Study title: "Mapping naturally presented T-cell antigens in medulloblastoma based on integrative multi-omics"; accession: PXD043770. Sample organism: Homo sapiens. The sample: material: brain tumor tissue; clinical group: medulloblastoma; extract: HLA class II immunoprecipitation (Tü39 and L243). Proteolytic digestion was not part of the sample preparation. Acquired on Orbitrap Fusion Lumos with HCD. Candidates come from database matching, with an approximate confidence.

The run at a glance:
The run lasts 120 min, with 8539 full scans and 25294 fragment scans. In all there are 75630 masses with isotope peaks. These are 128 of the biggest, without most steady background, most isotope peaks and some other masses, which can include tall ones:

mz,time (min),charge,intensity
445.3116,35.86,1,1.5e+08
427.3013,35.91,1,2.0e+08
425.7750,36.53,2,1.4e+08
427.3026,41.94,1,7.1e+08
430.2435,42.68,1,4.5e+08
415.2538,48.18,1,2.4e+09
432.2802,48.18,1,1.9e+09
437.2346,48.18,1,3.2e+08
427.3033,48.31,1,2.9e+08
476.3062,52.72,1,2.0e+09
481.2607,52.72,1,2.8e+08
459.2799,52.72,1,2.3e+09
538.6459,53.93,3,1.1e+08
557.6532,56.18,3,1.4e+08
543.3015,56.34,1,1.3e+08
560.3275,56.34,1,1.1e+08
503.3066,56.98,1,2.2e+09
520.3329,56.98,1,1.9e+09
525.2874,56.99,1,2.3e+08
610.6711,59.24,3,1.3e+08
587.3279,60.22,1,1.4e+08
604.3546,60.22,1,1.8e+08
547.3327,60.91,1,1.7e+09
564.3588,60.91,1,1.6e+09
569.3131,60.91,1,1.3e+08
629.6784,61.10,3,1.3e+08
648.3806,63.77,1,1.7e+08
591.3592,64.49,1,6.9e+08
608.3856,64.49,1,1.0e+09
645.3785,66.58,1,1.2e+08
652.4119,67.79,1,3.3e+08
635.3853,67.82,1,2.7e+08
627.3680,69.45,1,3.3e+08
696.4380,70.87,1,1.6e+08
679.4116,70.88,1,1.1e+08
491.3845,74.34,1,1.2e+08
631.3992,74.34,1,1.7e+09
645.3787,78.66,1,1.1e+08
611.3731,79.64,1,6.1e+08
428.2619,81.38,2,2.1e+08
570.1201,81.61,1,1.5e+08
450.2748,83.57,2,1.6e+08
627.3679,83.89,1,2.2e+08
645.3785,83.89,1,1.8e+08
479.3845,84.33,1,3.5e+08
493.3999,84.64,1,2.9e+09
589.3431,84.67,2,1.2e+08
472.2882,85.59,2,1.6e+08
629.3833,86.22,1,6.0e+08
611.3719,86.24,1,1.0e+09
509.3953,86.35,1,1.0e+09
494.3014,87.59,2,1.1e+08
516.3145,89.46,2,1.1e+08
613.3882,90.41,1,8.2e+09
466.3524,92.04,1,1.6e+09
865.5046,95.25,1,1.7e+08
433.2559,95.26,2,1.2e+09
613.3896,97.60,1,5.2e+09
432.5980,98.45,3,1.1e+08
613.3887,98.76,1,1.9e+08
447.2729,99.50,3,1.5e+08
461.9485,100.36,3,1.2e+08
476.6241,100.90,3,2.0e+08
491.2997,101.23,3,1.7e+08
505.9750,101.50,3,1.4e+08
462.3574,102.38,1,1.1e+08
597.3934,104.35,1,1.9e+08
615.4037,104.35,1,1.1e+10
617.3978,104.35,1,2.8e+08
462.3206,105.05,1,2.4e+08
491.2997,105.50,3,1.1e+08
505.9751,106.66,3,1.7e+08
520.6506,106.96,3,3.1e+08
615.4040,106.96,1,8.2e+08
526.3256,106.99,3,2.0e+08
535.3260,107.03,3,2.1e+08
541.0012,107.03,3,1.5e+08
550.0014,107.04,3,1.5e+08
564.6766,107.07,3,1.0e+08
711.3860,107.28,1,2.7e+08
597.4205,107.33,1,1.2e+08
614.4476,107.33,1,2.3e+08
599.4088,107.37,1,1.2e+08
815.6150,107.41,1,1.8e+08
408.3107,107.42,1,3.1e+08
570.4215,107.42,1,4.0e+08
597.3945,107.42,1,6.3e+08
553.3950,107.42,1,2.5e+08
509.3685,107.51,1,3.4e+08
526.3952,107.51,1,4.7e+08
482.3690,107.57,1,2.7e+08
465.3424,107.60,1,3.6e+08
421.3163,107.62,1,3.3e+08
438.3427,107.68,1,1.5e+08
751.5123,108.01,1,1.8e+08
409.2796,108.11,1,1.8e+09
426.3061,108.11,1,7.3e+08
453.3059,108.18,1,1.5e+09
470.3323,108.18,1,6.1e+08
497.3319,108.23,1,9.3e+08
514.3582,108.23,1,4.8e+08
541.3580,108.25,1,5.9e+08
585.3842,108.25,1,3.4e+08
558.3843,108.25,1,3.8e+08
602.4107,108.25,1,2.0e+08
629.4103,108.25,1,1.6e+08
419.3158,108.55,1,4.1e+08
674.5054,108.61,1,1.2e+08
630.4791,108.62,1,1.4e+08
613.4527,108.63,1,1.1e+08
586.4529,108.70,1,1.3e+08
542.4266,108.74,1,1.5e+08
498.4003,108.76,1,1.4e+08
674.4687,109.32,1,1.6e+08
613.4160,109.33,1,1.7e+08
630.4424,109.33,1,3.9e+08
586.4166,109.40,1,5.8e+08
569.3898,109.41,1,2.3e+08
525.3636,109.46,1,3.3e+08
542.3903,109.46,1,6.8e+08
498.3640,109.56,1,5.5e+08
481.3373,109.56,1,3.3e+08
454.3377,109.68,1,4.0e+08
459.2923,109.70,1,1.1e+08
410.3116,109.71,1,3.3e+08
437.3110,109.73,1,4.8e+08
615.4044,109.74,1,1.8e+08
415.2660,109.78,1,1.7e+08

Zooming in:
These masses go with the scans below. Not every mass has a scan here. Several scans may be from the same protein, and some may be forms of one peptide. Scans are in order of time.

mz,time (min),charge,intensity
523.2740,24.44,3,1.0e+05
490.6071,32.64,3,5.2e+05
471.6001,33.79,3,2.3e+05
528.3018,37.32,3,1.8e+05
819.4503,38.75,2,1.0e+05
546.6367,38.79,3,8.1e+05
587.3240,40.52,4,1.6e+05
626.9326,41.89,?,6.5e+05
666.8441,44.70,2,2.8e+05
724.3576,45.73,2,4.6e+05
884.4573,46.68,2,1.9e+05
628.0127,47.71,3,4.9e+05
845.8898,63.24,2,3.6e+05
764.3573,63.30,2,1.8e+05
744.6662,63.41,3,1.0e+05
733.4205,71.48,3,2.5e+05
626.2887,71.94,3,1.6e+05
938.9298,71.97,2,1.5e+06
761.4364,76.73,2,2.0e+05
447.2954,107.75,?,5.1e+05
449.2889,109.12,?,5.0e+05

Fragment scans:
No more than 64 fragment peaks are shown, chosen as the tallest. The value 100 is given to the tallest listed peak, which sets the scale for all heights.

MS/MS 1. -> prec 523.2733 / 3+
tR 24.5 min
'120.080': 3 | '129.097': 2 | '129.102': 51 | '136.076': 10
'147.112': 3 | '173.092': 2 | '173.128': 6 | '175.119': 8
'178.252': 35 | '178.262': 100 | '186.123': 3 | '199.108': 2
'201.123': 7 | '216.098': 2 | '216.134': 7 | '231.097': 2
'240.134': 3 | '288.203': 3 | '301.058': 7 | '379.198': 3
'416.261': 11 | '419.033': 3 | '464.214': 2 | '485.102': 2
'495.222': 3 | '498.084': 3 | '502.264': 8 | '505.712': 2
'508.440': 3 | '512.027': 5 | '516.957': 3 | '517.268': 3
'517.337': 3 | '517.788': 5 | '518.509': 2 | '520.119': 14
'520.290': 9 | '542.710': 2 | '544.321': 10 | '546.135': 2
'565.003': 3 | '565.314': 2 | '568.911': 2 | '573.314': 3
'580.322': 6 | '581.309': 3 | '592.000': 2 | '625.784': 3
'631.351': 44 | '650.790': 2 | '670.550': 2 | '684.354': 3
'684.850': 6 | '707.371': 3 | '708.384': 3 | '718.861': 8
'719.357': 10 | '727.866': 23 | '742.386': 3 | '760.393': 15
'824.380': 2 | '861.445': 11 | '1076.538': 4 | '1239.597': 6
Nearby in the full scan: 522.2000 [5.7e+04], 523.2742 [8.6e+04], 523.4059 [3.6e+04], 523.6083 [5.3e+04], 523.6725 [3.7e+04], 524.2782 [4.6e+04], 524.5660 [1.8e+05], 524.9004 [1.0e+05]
Peak annotations: 175.119: y1, 288.203: y2, 416.261: y3, 544.321: y4, 631.351: y5, 760.393: y6, 861.445: y7, 1076.538: y9, 1239.597: y10, 684.354: y11++, 727.866: y12++, 201.123: b2, 707.371: b6, 742.386: y6-H2O, 718.861: y12-H2O++, 719.357: y12-NH3++, 173.128: a2, 517.268: parent-H2O+++, 379.198: SKY internal, 136.076: immonium Y
Match: ISKYSQTESQQIR (very high, 99%)
Source protein: Polyamine-transporting ATPase 13A3 (ATP13A3, Q9H7F0)

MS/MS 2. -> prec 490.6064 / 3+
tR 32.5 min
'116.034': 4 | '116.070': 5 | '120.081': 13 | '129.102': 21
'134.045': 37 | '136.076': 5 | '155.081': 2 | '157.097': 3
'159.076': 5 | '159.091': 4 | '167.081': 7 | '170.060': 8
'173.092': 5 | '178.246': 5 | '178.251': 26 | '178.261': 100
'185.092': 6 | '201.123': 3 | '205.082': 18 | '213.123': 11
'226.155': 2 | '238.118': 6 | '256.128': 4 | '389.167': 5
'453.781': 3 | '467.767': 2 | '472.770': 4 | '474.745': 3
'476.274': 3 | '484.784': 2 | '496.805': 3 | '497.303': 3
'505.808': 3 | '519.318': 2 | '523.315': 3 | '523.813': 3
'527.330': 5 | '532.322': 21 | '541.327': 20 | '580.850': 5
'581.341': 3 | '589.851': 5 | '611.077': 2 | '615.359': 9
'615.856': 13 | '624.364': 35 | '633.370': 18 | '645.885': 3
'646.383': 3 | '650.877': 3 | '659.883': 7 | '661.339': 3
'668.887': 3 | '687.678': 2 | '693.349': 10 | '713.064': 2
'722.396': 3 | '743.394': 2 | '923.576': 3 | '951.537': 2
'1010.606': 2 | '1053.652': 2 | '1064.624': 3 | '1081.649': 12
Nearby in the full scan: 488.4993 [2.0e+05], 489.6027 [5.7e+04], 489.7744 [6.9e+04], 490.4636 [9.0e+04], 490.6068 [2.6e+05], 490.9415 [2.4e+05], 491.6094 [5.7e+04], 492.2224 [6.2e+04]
Peak annotations: 134.045: y1, 205.082: y2, 389.167: y4, 923.576: b9, 1010.606: b10, 505.808: b10++, 1081.649: b11, 541.327: b11++, 589.851: b12++, 633.370: b13++, 668.887: b14++, 116.034: y1-H2O, 453.781: b9-NH3++, 496.805: b10-H2O++, 1064.624: b11-NH3, 532.322: b11-H2O++, 580.850: b12-H2O++, 581.341: b12-NH3++, 624.364: b13-H2O++, 659.883: b14-H2O++, 1053.652: a11, 238.118: SAP-H2O internal, 256.128: SAP internal, 497.303: b10-H2O++ M+1
Match: QGGAKRVIISAPSAD (high, 90%)
Source protein: Glyceraldehyde-3-phosphate dehydrogenase (GAPDH, P04406)

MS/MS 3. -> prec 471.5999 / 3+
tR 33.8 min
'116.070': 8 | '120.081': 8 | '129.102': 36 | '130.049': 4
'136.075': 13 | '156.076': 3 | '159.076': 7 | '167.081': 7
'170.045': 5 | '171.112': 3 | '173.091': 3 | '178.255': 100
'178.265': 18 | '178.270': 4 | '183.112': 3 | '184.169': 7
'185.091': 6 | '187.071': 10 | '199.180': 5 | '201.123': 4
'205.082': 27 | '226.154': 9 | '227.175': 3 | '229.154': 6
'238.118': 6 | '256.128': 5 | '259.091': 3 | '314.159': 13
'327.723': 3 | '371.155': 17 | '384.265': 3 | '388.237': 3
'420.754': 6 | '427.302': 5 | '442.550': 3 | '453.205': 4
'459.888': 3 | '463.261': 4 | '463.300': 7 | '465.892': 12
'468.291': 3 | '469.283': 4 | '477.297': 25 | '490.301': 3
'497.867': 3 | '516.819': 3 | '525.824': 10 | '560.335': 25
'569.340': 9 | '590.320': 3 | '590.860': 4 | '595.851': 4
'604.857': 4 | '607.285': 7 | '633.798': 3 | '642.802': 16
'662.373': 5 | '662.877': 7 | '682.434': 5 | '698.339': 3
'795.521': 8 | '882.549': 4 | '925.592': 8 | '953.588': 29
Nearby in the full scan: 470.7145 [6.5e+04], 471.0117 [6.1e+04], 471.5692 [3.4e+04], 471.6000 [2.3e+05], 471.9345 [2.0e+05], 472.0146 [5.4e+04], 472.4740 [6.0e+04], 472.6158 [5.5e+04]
Peak annotations: 205.082: y2, 682.434: b7, 795.521: b8, 882.549: b9, 953.588: b10, 477.297: b10++, 525.824: b11++, 569.340: b12++, 604.857: b13++, 662.373: b14++, 187.071: y2-H2O, 468.291: b10-H2O++, 516.819: b11-H2O++, 560.335: b12-H2O++, 595.851: b13-H2O++, 925.592: a10, 238.118: SAP-H2O internal, 256.128: SAP internal, 371.155: PSAD internal, 662.877: b14++ M+1
Match: GGAKRVIISAPSADA (very high, 99%)
Source protein: Glyceraldehyde-3-phosphate dehydrogenase (GAPDH, P04406)

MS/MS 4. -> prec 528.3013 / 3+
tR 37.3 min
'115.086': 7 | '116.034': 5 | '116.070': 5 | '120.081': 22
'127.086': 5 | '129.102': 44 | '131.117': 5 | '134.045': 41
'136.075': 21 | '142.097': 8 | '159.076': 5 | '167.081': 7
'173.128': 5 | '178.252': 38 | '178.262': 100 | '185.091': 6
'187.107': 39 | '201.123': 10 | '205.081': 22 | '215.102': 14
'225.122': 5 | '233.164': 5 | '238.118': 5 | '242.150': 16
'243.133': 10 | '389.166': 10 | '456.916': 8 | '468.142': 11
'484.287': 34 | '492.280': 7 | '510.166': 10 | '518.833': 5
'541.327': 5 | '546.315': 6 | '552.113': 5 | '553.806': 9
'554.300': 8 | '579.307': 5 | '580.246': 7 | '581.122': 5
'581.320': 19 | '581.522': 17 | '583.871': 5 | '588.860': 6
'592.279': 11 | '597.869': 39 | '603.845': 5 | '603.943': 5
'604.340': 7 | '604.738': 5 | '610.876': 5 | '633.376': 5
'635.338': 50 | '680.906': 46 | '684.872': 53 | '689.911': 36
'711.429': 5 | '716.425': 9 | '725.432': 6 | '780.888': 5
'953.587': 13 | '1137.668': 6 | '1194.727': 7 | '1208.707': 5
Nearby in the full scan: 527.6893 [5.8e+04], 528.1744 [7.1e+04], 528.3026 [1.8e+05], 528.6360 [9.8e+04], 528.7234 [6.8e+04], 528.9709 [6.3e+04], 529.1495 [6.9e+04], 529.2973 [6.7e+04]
Relative to scan 2, this peptide measures about 113.08 Da heavier. The peaks in common include scan 2's y1, y2 and y4. Moved by the same mass, divided by the ion's charge: that scan's b11 to 1194.727 (b12 here), b11++ to 597.869 (b12++ here), b13++ to 689.911 (b14++ here), b14++ to 725.432 (b15++ here).
Peak annotations: 134.045: y1, 205.081: y2, 389.166: y4, 242.150: b2, 711.429: b7, 518.833: b10++, 1194.727: b12, 597.869: b12++, 689.911: b14++, 725.432: b15++, 116.034: y1-H2O, 225.122: b2-NH3, 588.860: b12-H2O++, 680.906: b14-H2O++, 716.425: b15-H2O++
Match: LQGGAKRVIISAPSAD (high, 90%)
Source protein: Glyceraldehyde-3-phosphate dehydrogenase (GAPDH, P04406)

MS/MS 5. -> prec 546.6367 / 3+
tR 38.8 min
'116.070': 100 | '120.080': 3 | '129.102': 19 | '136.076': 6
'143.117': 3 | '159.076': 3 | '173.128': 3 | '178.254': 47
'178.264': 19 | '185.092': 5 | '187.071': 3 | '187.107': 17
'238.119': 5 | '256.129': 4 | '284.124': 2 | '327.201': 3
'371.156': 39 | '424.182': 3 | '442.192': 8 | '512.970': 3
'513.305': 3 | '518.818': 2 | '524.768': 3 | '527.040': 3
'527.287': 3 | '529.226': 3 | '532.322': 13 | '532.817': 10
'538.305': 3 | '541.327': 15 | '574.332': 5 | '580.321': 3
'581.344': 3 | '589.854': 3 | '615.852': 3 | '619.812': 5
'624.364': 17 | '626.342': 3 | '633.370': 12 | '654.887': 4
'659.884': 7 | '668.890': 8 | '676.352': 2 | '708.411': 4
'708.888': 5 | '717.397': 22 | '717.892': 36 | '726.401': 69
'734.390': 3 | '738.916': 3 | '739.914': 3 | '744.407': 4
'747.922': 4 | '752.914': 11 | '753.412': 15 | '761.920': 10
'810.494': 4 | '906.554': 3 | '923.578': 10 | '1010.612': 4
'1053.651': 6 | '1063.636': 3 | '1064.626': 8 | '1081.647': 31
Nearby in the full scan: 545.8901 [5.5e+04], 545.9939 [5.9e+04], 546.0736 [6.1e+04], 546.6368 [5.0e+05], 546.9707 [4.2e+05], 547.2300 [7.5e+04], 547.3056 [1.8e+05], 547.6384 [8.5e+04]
Relative to scan 2, this peptide measures about 168.09 Da heavier. Recurring here: scan 2's b9, b10, b11, b11++, b12++, b13++ and b14++.
Peak annotations: 116.070: y1, 187.107: y2, 810.494: b8, 923.578: b9, 1010.612: b10, 1081.647: b11, 541.327: b11++, 589.854: b12++, 633.370: b13++, 668.890: b14++, 726.401: b15++, 761.920: b16++, 284.124: y3-H2O, 442.192: y5-H2O, 906.554: b9-NH3, 1063.636: b11-H2O, 1064.626: b11-NH3, 532.322: b11-H2O++, 532.817: b11-NH3++, 581.344: b12-NH3++, 624.364: b13-H2O++, 659.884: b14-H2O++, 717.397: b15-H2O++, 717.892: b15-NH3++, 752.914: b16-H2O++, 753.412: b16-NH3++, 1053.651: a11, 159.076: SA internal, 185.092: PS internal, 187.071: AD internal, 238.119: SAP-H2O internal, 256.129: SAP internal, 371.156: PSAD internal
Match: QGGAKRVIISAPSADAP (very high, 99%)
Source protein: Glyceraldehyde-3-phosphate dehydrogenase (GAPDH, P04406)

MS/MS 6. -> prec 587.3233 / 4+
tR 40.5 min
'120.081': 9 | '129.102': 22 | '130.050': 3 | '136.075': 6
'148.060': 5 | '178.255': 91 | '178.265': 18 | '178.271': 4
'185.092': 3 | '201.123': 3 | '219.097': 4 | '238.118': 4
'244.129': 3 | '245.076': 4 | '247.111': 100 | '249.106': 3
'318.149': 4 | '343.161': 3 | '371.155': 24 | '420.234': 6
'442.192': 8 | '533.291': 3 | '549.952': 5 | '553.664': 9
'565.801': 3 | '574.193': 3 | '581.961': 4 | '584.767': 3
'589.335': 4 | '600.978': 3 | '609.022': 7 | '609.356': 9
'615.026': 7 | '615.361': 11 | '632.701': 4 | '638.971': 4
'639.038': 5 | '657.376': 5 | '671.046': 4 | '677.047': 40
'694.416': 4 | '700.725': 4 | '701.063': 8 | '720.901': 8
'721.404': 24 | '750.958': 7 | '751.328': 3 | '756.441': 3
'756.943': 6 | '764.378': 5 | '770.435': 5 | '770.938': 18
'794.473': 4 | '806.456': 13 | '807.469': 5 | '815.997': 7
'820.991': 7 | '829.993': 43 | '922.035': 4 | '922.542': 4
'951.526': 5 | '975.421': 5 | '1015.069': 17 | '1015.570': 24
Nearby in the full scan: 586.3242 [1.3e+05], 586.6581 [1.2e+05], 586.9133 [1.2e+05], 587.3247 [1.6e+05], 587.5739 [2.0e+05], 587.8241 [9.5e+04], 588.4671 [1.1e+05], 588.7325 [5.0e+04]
Peak annotations: 247.111: y2, 318.149: y3, 694.416: b14++, 750.958: b15++, 794.473: b16++, 829.993: b17++, 553.664: b17+++, 922.035: b19++, 615.026: b19+++, 1015.069: b21++, 677.047: b21+++, 700.725: b22+++, 120.081: b3-H2O++, 820.991: b17-H2O++, 343.161: SAPS internal, 371.155: PSAD internal, 442.192: PSADA internal, 615.361: b19+++ M+1, 701.063: b22+++ M+1, 922.542: b19++ M+1, 1015.570: b21++ M+1
Match: KAGAHLQGGAKRVIISAPSADAPM (high, 90%)
Source protein: Glyceraldehyde-3-phosphate dehydrogenase (GAPDH, P04406)

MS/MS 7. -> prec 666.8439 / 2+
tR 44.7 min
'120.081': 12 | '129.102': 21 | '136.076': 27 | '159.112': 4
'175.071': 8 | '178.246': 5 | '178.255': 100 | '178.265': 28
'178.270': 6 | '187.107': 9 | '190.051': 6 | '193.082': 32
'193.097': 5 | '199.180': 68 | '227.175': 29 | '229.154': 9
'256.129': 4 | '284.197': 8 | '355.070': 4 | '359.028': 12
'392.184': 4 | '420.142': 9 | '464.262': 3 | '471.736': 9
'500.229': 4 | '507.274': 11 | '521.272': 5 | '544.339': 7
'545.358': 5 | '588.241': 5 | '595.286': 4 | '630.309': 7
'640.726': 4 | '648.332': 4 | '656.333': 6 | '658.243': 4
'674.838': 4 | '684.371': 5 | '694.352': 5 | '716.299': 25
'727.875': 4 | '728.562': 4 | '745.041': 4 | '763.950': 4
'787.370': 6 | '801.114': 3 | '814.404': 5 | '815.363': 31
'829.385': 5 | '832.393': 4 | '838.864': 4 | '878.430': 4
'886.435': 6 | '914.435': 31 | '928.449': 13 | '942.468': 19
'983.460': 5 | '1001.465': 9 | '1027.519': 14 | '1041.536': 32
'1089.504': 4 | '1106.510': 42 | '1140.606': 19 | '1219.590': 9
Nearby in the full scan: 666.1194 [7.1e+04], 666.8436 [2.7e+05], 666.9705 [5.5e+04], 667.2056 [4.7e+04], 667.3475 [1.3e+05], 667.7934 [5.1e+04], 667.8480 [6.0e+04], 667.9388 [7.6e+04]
Peak annotations: 193.082: y2, 656.333: y6, 886.435: y8, 1106.510: y10, 1219.590: y11, 227.175: b2, 284.197: b3, 814.404: b7, 942.468: b8, 471.736: b8++, 1041.536: b9, 521.272: b9++, 1140.606: b10, 175.071: y2-H2O, 199.180: a2, 159.112: VS-CO internal, 187.107: VS internal, 464.262: HQVV internal, 136.076: immonium Y
Match: ILGYTEHQVVSS (very high, 99%)
Source protein: Glyceraldehyde-3-phosphate dehydrogenase (GAPDH, P04406)

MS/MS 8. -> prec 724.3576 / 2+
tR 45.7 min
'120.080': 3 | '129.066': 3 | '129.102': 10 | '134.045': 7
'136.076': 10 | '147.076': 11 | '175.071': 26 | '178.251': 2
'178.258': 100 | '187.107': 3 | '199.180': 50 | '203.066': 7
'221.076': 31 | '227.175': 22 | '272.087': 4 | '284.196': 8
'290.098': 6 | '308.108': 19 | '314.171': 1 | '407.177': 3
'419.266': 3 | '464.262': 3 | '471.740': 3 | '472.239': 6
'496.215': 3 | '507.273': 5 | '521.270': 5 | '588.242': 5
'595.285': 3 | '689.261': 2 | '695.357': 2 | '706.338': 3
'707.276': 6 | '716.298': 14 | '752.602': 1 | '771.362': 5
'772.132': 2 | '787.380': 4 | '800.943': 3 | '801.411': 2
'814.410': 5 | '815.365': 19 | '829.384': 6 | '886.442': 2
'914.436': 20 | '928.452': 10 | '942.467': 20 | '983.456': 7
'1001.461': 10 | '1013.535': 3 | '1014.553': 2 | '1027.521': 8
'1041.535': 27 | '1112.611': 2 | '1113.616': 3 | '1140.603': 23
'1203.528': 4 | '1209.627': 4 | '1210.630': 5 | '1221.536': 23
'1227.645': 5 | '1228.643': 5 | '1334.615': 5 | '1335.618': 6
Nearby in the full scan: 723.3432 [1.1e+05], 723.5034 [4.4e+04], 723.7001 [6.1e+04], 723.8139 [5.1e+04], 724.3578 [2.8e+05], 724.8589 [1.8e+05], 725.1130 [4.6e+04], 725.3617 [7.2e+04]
Relative to scan 7, this peptide measures about 115.03 Da heavier. Recurring here: that scan's b2, b3, b7, b8, b8++, b9, b9++ and b10. Moved by the same mass: scan 7's y2 to 308.108 (y3 here), y6 to 771.362 (y7 here), y8 to 1001.461 (y9 here), y10 to 1221.536 (y11 here), y11 to 1334.615 (y12 here).
Peak annotations: 134.045: y1, 221.076: y2, 308.108: y3, 407.177: y4, 771.362: y7, 1001.461: y9, 1221.536: y11, 1334.615: y12, 227.175: b2, 284.196: b3, 814.410: b7, 942.467: b8, 471.740: b8++, 1041.535: b9, 521.270: b9++, 1140.603: b10, 1227.645: b11, 203.066: y2-H2O, 290.098: y3-H2O, 1203.528: y11-H2O, 1209.627: b11-H2O, 199.180: a2, 1013.535: a9, 1112.611: a10, 147.076: SS-CO internal, 175.071: SS internal, 187.107: VS internal, 464.262: HQVV internal, 496.215: TEHQ internal, 136.076: immonium Y, 1210.630: b11-H2O M+1, 1228.643: b11 M+1, 1335.618: y12 M+1
Match: ILGYTEHQVVSSD (very high, 99%)
Source protein: Glyceraldehyde-3-phosphate dehydrogenase (GAPDH, P04406)

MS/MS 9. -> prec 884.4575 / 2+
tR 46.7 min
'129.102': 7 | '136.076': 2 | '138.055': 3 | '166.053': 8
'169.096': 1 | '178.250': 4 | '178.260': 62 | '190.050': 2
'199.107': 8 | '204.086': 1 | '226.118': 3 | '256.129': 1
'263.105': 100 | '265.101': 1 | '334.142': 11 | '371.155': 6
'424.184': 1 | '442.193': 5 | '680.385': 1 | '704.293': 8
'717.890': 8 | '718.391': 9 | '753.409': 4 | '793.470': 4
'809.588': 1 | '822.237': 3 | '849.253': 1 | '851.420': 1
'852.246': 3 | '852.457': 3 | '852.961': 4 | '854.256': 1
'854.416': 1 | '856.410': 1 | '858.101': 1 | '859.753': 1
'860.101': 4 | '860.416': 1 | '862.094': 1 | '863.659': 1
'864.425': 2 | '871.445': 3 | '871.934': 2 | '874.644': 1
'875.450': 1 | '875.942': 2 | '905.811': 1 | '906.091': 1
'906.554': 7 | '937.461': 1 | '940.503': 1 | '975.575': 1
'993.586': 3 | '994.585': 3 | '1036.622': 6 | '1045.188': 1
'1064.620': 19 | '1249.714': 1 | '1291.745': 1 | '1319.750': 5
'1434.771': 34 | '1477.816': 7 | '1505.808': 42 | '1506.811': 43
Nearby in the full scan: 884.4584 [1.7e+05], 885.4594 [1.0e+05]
Peak annotations: 166.053: y1, 263.105: y2, 334.142: y3, 704.293: y7, 680.385: b7, 793.470: b8, 906.554: b9, 993.586: b10, 1064.620: b11, 1319.750: b14, 1434.771: b15, 717.890: b15++, 1505.808: b16, 753.409: b16++, 199.107: y2-CH4SO, 975.575: b10-H2O, 1036.622: a11, 1291.745: a14, 1477.816: a16, 852.457: parent-CH4SO++, 875.450: parent-H2O++, 875.942: parent-NH3++, 169.096: AP internal, 256.129: SAP internal, 371.155: PSAD internal, 442.193: PSADA internal, 718.391: b15++ M+1, 852.961: parent-CH4SO++ M+1, 994.585: b10 M+1, 1506.811: b16 M+1
Match: (-17.03)-QGGAKRVIISAPSADAPM(+15.99) (very high, 99%)
Source protein: Glyceraldehyde-3-phosphate dehydrogenase (GAPDH, P04406)

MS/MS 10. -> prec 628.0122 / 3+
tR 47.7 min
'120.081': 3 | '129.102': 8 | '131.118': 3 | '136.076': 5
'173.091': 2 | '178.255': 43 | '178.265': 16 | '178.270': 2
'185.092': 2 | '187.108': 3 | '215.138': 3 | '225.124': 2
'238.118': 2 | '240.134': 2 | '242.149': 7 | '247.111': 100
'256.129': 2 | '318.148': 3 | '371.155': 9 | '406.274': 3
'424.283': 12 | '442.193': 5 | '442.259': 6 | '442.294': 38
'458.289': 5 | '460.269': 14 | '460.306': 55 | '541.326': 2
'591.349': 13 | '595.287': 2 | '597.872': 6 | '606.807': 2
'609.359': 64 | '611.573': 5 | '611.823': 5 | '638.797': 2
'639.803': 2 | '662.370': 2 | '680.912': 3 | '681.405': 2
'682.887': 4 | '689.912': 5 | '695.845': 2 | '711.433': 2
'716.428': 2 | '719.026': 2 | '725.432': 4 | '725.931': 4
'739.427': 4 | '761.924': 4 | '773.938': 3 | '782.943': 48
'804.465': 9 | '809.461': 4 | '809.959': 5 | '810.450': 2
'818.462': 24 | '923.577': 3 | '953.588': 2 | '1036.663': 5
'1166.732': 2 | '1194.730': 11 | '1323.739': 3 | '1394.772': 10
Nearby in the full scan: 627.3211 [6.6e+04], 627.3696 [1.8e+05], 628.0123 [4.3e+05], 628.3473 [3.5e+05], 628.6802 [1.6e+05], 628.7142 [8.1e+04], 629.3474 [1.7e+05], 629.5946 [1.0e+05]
Compared with scan 4, the neutral mass is about 299.13 Da heavier. Recurring here: scan 4's b2, b12, b12++, b14++ and b15++.
Peak annotations: 247.111: y2, 318.148: y3, 242.149: b2, 923.577: b9, 1036.663: b10, 1194.730: b12, 597.872: b12++, 689.912: b14++, 725.432: b15++, 782.943: b16++, 818.462: b17++, 225.124: b2-NH3, 680.912: b14-H2O++, 716.428: b15-H2O++, 773.938: b16-H2O++, 809.461: b17-H2O++, 1166.732: a12, 238.118: SAP-H2O internal, 256.129: SAP internal, 371.155: PSAD internal, 442.193: PSADA internal, 725.931: b15++ M+1, 809.959: b17-H2O++ M+1
Match: LQGGAKRVIISAPSADAPM (very high, 99%)
Source protein: Glyceraldehyde-3-phosphate dehydrogenase (GAPDH, P04406)

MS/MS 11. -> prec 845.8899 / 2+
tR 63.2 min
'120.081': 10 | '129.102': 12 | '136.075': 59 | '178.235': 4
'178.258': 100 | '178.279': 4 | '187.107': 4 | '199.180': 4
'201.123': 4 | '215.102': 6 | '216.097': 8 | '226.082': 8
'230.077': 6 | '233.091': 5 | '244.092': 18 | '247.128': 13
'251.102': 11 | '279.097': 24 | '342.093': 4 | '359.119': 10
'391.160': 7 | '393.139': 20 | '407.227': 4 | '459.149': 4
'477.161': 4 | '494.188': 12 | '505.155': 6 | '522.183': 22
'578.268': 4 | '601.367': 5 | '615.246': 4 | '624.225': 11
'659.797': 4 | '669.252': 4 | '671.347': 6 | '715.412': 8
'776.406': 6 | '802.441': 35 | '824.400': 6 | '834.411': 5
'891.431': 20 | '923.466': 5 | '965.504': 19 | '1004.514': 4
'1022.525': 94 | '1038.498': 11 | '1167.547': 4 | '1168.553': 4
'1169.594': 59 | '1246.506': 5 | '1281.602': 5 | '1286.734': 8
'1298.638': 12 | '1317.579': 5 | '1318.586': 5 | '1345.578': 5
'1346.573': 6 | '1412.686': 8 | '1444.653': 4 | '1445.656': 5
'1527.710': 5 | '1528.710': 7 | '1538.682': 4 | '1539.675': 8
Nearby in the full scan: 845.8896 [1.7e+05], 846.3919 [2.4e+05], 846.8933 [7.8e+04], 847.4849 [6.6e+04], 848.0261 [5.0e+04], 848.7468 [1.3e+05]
Peak annotations: 247.128: y2, 601.367: y5, 715.412: y6, 802.441: y7, 965.504: y8, 1022.525: y9, 1169.594: y10, 1298.638: y11, 1412.686: y12, 1527.710: y13, 279.097: b2, 393.139: b3, 522.183: b4, 669.252: b5, 1246.506: b10, 1345.578: b11, 1444.653: b12, 1004.514: y9-H2O, 1281.602: y11-NH3, 505.155: b4-NH3, 615.246: b10-NH3++, 251.102: a2, 494.188: a4, 1317.579: a11, 187.107: VD-CO internal, 215.102: VD internal, 216.097: NE-CO internal, 226.082: NE-H2O internal, 230.077: DN internal, 244.092: NE internal, 359.119: DNE internal, 391.160: NEF internal, 120.081: immonium F, 136.075: immonium Y, 1318.586: a11 M+1, 1346.573: b11 M+1, 1445.656: b12 M+1, 1528.710: y13 M+1
Match: YDNEFGYSNRVVDL (very high, 99%)
Source protein: Glyceraldehyde-3-phosphate dehydrogenase (GAPDH, P04406)

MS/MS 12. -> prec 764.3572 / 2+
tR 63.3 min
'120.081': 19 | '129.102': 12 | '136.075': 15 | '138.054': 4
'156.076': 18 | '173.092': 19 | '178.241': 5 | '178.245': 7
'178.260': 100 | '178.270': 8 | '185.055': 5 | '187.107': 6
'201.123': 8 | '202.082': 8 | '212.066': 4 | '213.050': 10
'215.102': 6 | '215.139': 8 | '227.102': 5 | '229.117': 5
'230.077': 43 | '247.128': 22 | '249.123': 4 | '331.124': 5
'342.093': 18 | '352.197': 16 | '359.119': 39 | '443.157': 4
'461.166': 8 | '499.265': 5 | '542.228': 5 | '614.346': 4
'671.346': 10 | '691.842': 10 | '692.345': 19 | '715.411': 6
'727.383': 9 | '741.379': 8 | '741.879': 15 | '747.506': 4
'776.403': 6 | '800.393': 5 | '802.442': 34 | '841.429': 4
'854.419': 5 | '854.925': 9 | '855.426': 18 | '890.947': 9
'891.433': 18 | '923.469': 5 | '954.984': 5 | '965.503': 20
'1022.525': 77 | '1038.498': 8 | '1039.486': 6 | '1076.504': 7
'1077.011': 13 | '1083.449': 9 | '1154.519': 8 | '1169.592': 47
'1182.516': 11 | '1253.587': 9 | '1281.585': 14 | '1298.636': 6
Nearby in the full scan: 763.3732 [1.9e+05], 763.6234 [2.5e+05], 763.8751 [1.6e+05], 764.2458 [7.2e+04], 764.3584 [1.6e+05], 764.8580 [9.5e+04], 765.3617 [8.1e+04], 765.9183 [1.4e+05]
Relative to scan 11, the neutral mass is about 163.07 Da lighter. The peaks in common include scan 11's y2, y6, y7, y8, y9, y10 and y11. Shifted by that mass: scan 11's b3 to 230.077 (b2 here), b4 to 359.119 (b3 here), b10 to 1083.449 (b9 here), b11 to 1182.516 (b10 here), b12 to 1281.585 (b11 here).
Peak annotations: 247.128: y2, 715.411: y6, 802.442: y7, 965.503: y8, 1022.525: y9, 1169.592: y10, 1298.636: y11, 230.077: b2, 359.119: b3, 1083.449: b9, 542.228: b9++, 1182.516: b10, 1281.585: b11, 229.117: y2-H2O, 212.066: b2-H2O, 213.050: b2-NH3, 342.093: b3-NH3, 202.082: a2, 331.124: a3, 1154.519: a10, 1253.587: a11, 187.107: VD-CO internal, 215.102: VD internal, 120.081: immonium F, 136.075: immonium Y
Match: DNEFGYSNRVVDL (very high, 99%)
Source protein: Glyceraldehyde-3-phosphate dehydrogenase (GAPDH, P04406)

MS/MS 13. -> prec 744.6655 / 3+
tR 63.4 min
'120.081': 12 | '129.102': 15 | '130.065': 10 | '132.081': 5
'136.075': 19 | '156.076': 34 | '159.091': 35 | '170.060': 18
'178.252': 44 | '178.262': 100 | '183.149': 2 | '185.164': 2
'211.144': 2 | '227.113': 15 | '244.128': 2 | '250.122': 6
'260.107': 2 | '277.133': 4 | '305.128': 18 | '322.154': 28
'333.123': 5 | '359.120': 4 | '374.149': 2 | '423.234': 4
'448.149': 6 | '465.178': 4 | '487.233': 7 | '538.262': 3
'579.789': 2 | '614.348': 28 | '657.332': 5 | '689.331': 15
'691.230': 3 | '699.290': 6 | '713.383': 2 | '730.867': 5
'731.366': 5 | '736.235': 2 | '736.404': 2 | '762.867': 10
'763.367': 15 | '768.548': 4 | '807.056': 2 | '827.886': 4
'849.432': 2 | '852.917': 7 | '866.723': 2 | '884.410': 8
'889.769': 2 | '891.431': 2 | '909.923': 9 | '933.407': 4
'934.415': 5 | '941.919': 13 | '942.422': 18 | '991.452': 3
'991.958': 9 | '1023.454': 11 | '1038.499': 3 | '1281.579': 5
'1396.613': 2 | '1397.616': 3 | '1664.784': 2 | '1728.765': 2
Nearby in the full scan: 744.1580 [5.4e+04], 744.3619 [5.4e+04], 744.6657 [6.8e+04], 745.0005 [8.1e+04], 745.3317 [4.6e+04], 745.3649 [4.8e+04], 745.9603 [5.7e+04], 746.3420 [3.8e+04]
Peak annotations: 156.076: y1, 227.113: y2, 374.149: y3, 487.233: y4, 689.331: y12++, 762.867: y13++, 884.410: y15++, 941.919: y16++, 1023.454: y17++, 465.178: b3, 423.234: y4-CH4SO, 538.262: y5-CH4SO, 736.404: y7-CH4SO, 657.332: y12-CH4SO++, 730.867: y13-CH4SO++, 909.923: y16-CH4SO++, 933.407: y16-NH3++, 991.452: y17-CH4SO++, 691.230: b5-NH3, 322.154: a2, 359.120: DNE internal, 120.081: immonium F, 136.075: immonium Y, 159.091: immonium W, 731.366: y13-CH4SO++ M+1, 763.367: y13++ M+1, 942.422: y16++ M+1
Match: WYDNEFGYSNRVVDLM(+15.99)AH (very high, 99%)
Source protein: Glyceraldehyde-3-phosphate dehydrogenase (GAPDH, P04406)

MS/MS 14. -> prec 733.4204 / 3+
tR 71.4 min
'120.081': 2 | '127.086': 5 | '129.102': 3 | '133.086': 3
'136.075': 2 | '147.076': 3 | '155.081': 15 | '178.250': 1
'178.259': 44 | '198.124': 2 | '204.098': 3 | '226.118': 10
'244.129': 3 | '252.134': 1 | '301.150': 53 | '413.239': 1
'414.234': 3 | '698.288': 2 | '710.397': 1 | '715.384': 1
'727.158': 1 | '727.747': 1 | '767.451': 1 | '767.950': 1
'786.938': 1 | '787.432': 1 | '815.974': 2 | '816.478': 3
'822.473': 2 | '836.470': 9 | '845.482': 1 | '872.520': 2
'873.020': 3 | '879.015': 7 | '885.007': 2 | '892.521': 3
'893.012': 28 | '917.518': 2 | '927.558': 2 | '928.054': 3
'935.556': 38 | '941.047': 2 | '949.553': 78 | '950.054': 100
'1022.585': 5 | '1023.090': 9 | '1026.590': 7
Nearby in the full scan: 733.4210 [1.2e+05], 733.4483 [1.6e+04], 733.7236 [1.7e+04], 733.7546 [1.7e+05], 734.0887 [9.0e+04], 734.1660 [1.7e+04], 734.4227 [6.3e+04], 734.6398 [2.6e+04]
Peak annotations: 147.076: y2, 204.098: y3, 301.150: y4, 414.234: y5, 917.518: y18++, 1022.585: y20++, 155.081: b2, 252.134: b3, 786.938: b15++, 836.470: b16++, 893.012: b17++, 949.553: b18++, 1026.590: b20++, 941.047: b18-NH3++, 127.086: a2, 727.747: parent-NH3+++, 226.118: PGA internal, 120.081: immonium F, 787.432: b15++ M+1, 950.054: b18++ M+1, 1023.090: y20++ M+1
Match: GPPLPRPLGFERTPGVLLPGAG (high, 90%)
Source protein: Putative EP400-like protein (EP400P1, Q6ZTU2) (or a close relative)

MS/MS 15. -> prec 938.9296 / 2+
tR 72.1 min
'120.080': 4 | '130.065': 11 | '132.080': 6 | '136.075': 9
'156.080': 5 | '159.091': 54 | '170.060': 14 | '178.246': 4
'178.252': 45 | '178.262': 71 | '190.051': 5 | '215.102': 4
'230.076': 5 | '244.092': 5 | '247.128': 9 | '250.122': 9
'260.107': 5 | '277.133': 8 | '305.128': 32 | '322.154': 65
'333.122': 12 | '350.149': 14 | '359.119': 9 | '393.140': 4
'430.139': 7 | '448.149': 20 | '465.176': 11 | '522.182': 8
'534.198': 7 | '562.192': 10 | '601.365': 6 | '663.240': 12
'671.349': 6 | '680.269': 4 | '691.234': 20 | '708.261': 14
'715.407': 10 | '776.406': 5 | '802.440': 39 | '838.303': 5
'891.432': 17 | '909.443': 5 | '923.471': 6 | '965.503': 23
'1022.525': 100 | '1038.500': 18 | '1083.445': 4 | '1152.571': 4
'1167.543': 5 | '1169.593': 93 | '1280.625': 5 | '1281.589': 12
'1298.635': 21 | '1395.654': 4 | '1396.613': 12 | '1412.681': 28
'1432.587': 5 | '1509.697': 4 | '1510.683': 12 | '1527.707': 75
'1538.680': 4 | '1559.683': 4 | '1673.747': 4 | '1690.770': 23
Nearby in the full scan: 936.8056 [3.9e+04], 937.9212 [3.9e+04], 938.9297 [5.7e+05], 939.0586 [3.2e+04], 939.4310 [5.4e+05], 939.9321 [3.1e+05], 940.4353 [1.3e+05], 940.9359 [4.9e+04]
Compared with scan 11, the neutral mass is about 186.08 Da heavier. Shared peaks include scan 11's y6, y7, y8, y9, y10, y11, y12 and y13. Moved by the same mass: that scan's b2 to 465.176 (b3 here), b4 to 708.261 (b5 here), b10 to 1432.587 (b11 here).
Peak annotations: 247.128: y2, 601.365: y5, 715.407: y6, 802.440: y7, 965.503: y8, 1022.525: y9, 1169.593: y10, 1298.635: y11, 1412.681: y12, 1527.707: y13, 1690.770: y14, 350.149: b2, 465.176: b3, 708.261: b5, 1432.587: b11, 1152.571: y10-NH3, 1280.625: y11-H2O, 1395.654: y12-NH3, 1509.697: y13-H2O, 1510.683: y13-NH3, 1673.747: y14-NH3, 562.192: b4-NH3, 691.234: b5-NH3, 838.303: b6-NH3, 322.154: a2, 680.269: a5, 215.102: VD internal, 230.076: DN internal, 244.092: NE internal, 359.119: DNE internal, 393.140: YDN internal, 522.182: YDNE internal, 120.080: immonium F, 136.075: immonium Y, 159.091: immonium W
Match: WYDNEFGYSNRVVDL (very high, 99%)
Source protein: Glyceraldehyde-3-phosphate dehydrogenase (GAPDH, P04406)

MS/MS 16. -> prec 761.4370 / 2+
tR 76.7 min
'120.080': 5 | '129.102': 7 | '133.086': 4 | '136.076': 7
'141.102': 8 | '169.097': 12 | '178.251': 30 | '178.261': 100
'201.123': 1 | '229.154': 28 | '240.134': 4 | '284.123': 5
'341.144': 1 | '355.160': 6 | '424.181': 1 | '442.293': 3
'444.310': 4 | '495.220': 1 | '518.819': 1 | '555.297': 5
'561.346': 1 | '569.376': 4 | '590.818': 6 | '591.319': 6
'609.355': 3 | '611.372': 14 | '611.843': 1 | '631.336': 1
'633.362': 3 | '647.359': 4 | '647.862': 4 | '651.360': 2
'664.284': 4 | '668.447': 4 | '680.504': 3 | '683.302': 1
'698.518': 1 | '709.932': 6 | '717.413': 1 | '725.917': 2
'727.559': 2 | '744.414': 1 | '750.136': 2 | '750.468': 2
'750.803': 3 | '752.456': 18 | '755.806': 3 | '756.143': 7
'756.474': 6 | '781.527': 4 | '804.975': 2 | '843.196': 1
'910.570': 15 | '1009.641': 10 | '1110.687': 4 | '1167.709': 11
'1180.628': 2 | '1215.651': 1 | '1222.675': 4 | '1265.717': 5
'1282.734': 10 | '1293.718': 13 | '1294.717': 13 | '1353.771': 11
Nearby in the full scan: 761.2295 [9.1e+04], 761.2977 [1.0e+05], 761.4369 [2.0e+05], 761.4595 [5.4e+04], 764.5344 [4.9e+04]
Peak annotations: 229.154: y2, 569.376: y5, 668.447: y6, 781.527: y7, 910.570: y8, 1009.641: y9, 1110.687: y10, 1167.709: y11, 1282.734: y12, 1353.771: y13, 725.917: y14++, 169.097: b2, 240.134: b3, 355.160: b4, 555.297: b11++, 1180.628: b12, 590.818: b12++, 1293.718: b13, 647.359: b13++, 1265.717: y12-NH3, 633.362: y12-NH3++, 495.220: b6-H2O, 141.102: a2, 284.123: PAD internal, 341.144: PADG internal, 591.319: b12++ M+1, 647.862: b13++ M+1, 1294.717: b13 M+1
Match: APADGTVELVRALPL (very high, 99%)
Source protein: Thymidine phosphorylase (TYMP, P19971)

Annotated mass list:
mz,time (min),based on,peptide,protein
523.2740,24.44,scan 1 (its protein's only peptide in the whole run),ISKYSQTESQQIR,ATP13A3 (rests on one peptide)
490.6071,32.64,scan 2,QGGAKRVIISAPSAD,GAPDH
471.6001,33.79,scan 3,GGAKRVIISAPSADA,GAPDH
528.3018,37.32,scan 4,LQGGAKRVIISAPSAD,GAPDH
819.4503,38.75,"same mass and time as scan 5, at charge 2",QGGAKRVIISAPSADAP,GAPDH
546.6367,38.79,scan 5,QGGAKRVIISAPSADAP,GAPDH
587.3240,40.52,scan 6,KAGAHLQGGAKRVIISAPSADAPM,GAPDH
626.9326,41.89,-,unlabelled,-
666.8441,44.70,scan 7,ILGYTEHQVVSS,GAPDH
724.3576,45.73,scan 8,ILGYTEHQVVSSD,GAPDH
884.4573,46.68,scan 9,(-17.03)-QGGAKRVIISAPSADAPM(+15.99),GAPDH
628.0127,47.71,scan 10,LQGGAKRVIISAPSADAPM,GAPDH
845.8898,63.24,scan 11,YDNEFGYSNRVVDL,GAPDH
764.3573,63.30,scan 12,DNEFGYSNRVVDL,GAPDH
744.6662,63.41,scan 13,WYDNEFGYSNRVVDLM(+15.99)AH,GAPDH
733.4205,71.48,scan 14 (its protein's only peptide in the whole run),GPPLPRPLGFERTPGVLLPGAG,EP400P1 (or a close relative) (rests on one peptide)
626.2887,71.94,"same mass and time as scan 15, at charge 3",WYDNEFGYSNRVVDL,GAPDH
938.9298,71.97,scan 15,WYDNEFGYSNRVVDL,GAPDH
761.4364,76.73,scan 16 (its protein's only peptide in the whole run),APADGTVELVRALPL,TYMP (rests on one peptide)
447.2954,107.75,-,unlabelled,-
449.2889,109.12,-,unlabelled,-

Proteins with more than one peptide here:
- Scans 2, 3, 4, 5, 6, 7, 8, 9, 10, 11, 12, 13 and 15: 13 peptides of Glyceraldehyde-3-phosphate dehydrogenase (GAPDH, P04406). These scans cover residues 107-130, 273-285 and 313-330 of its 335 residues.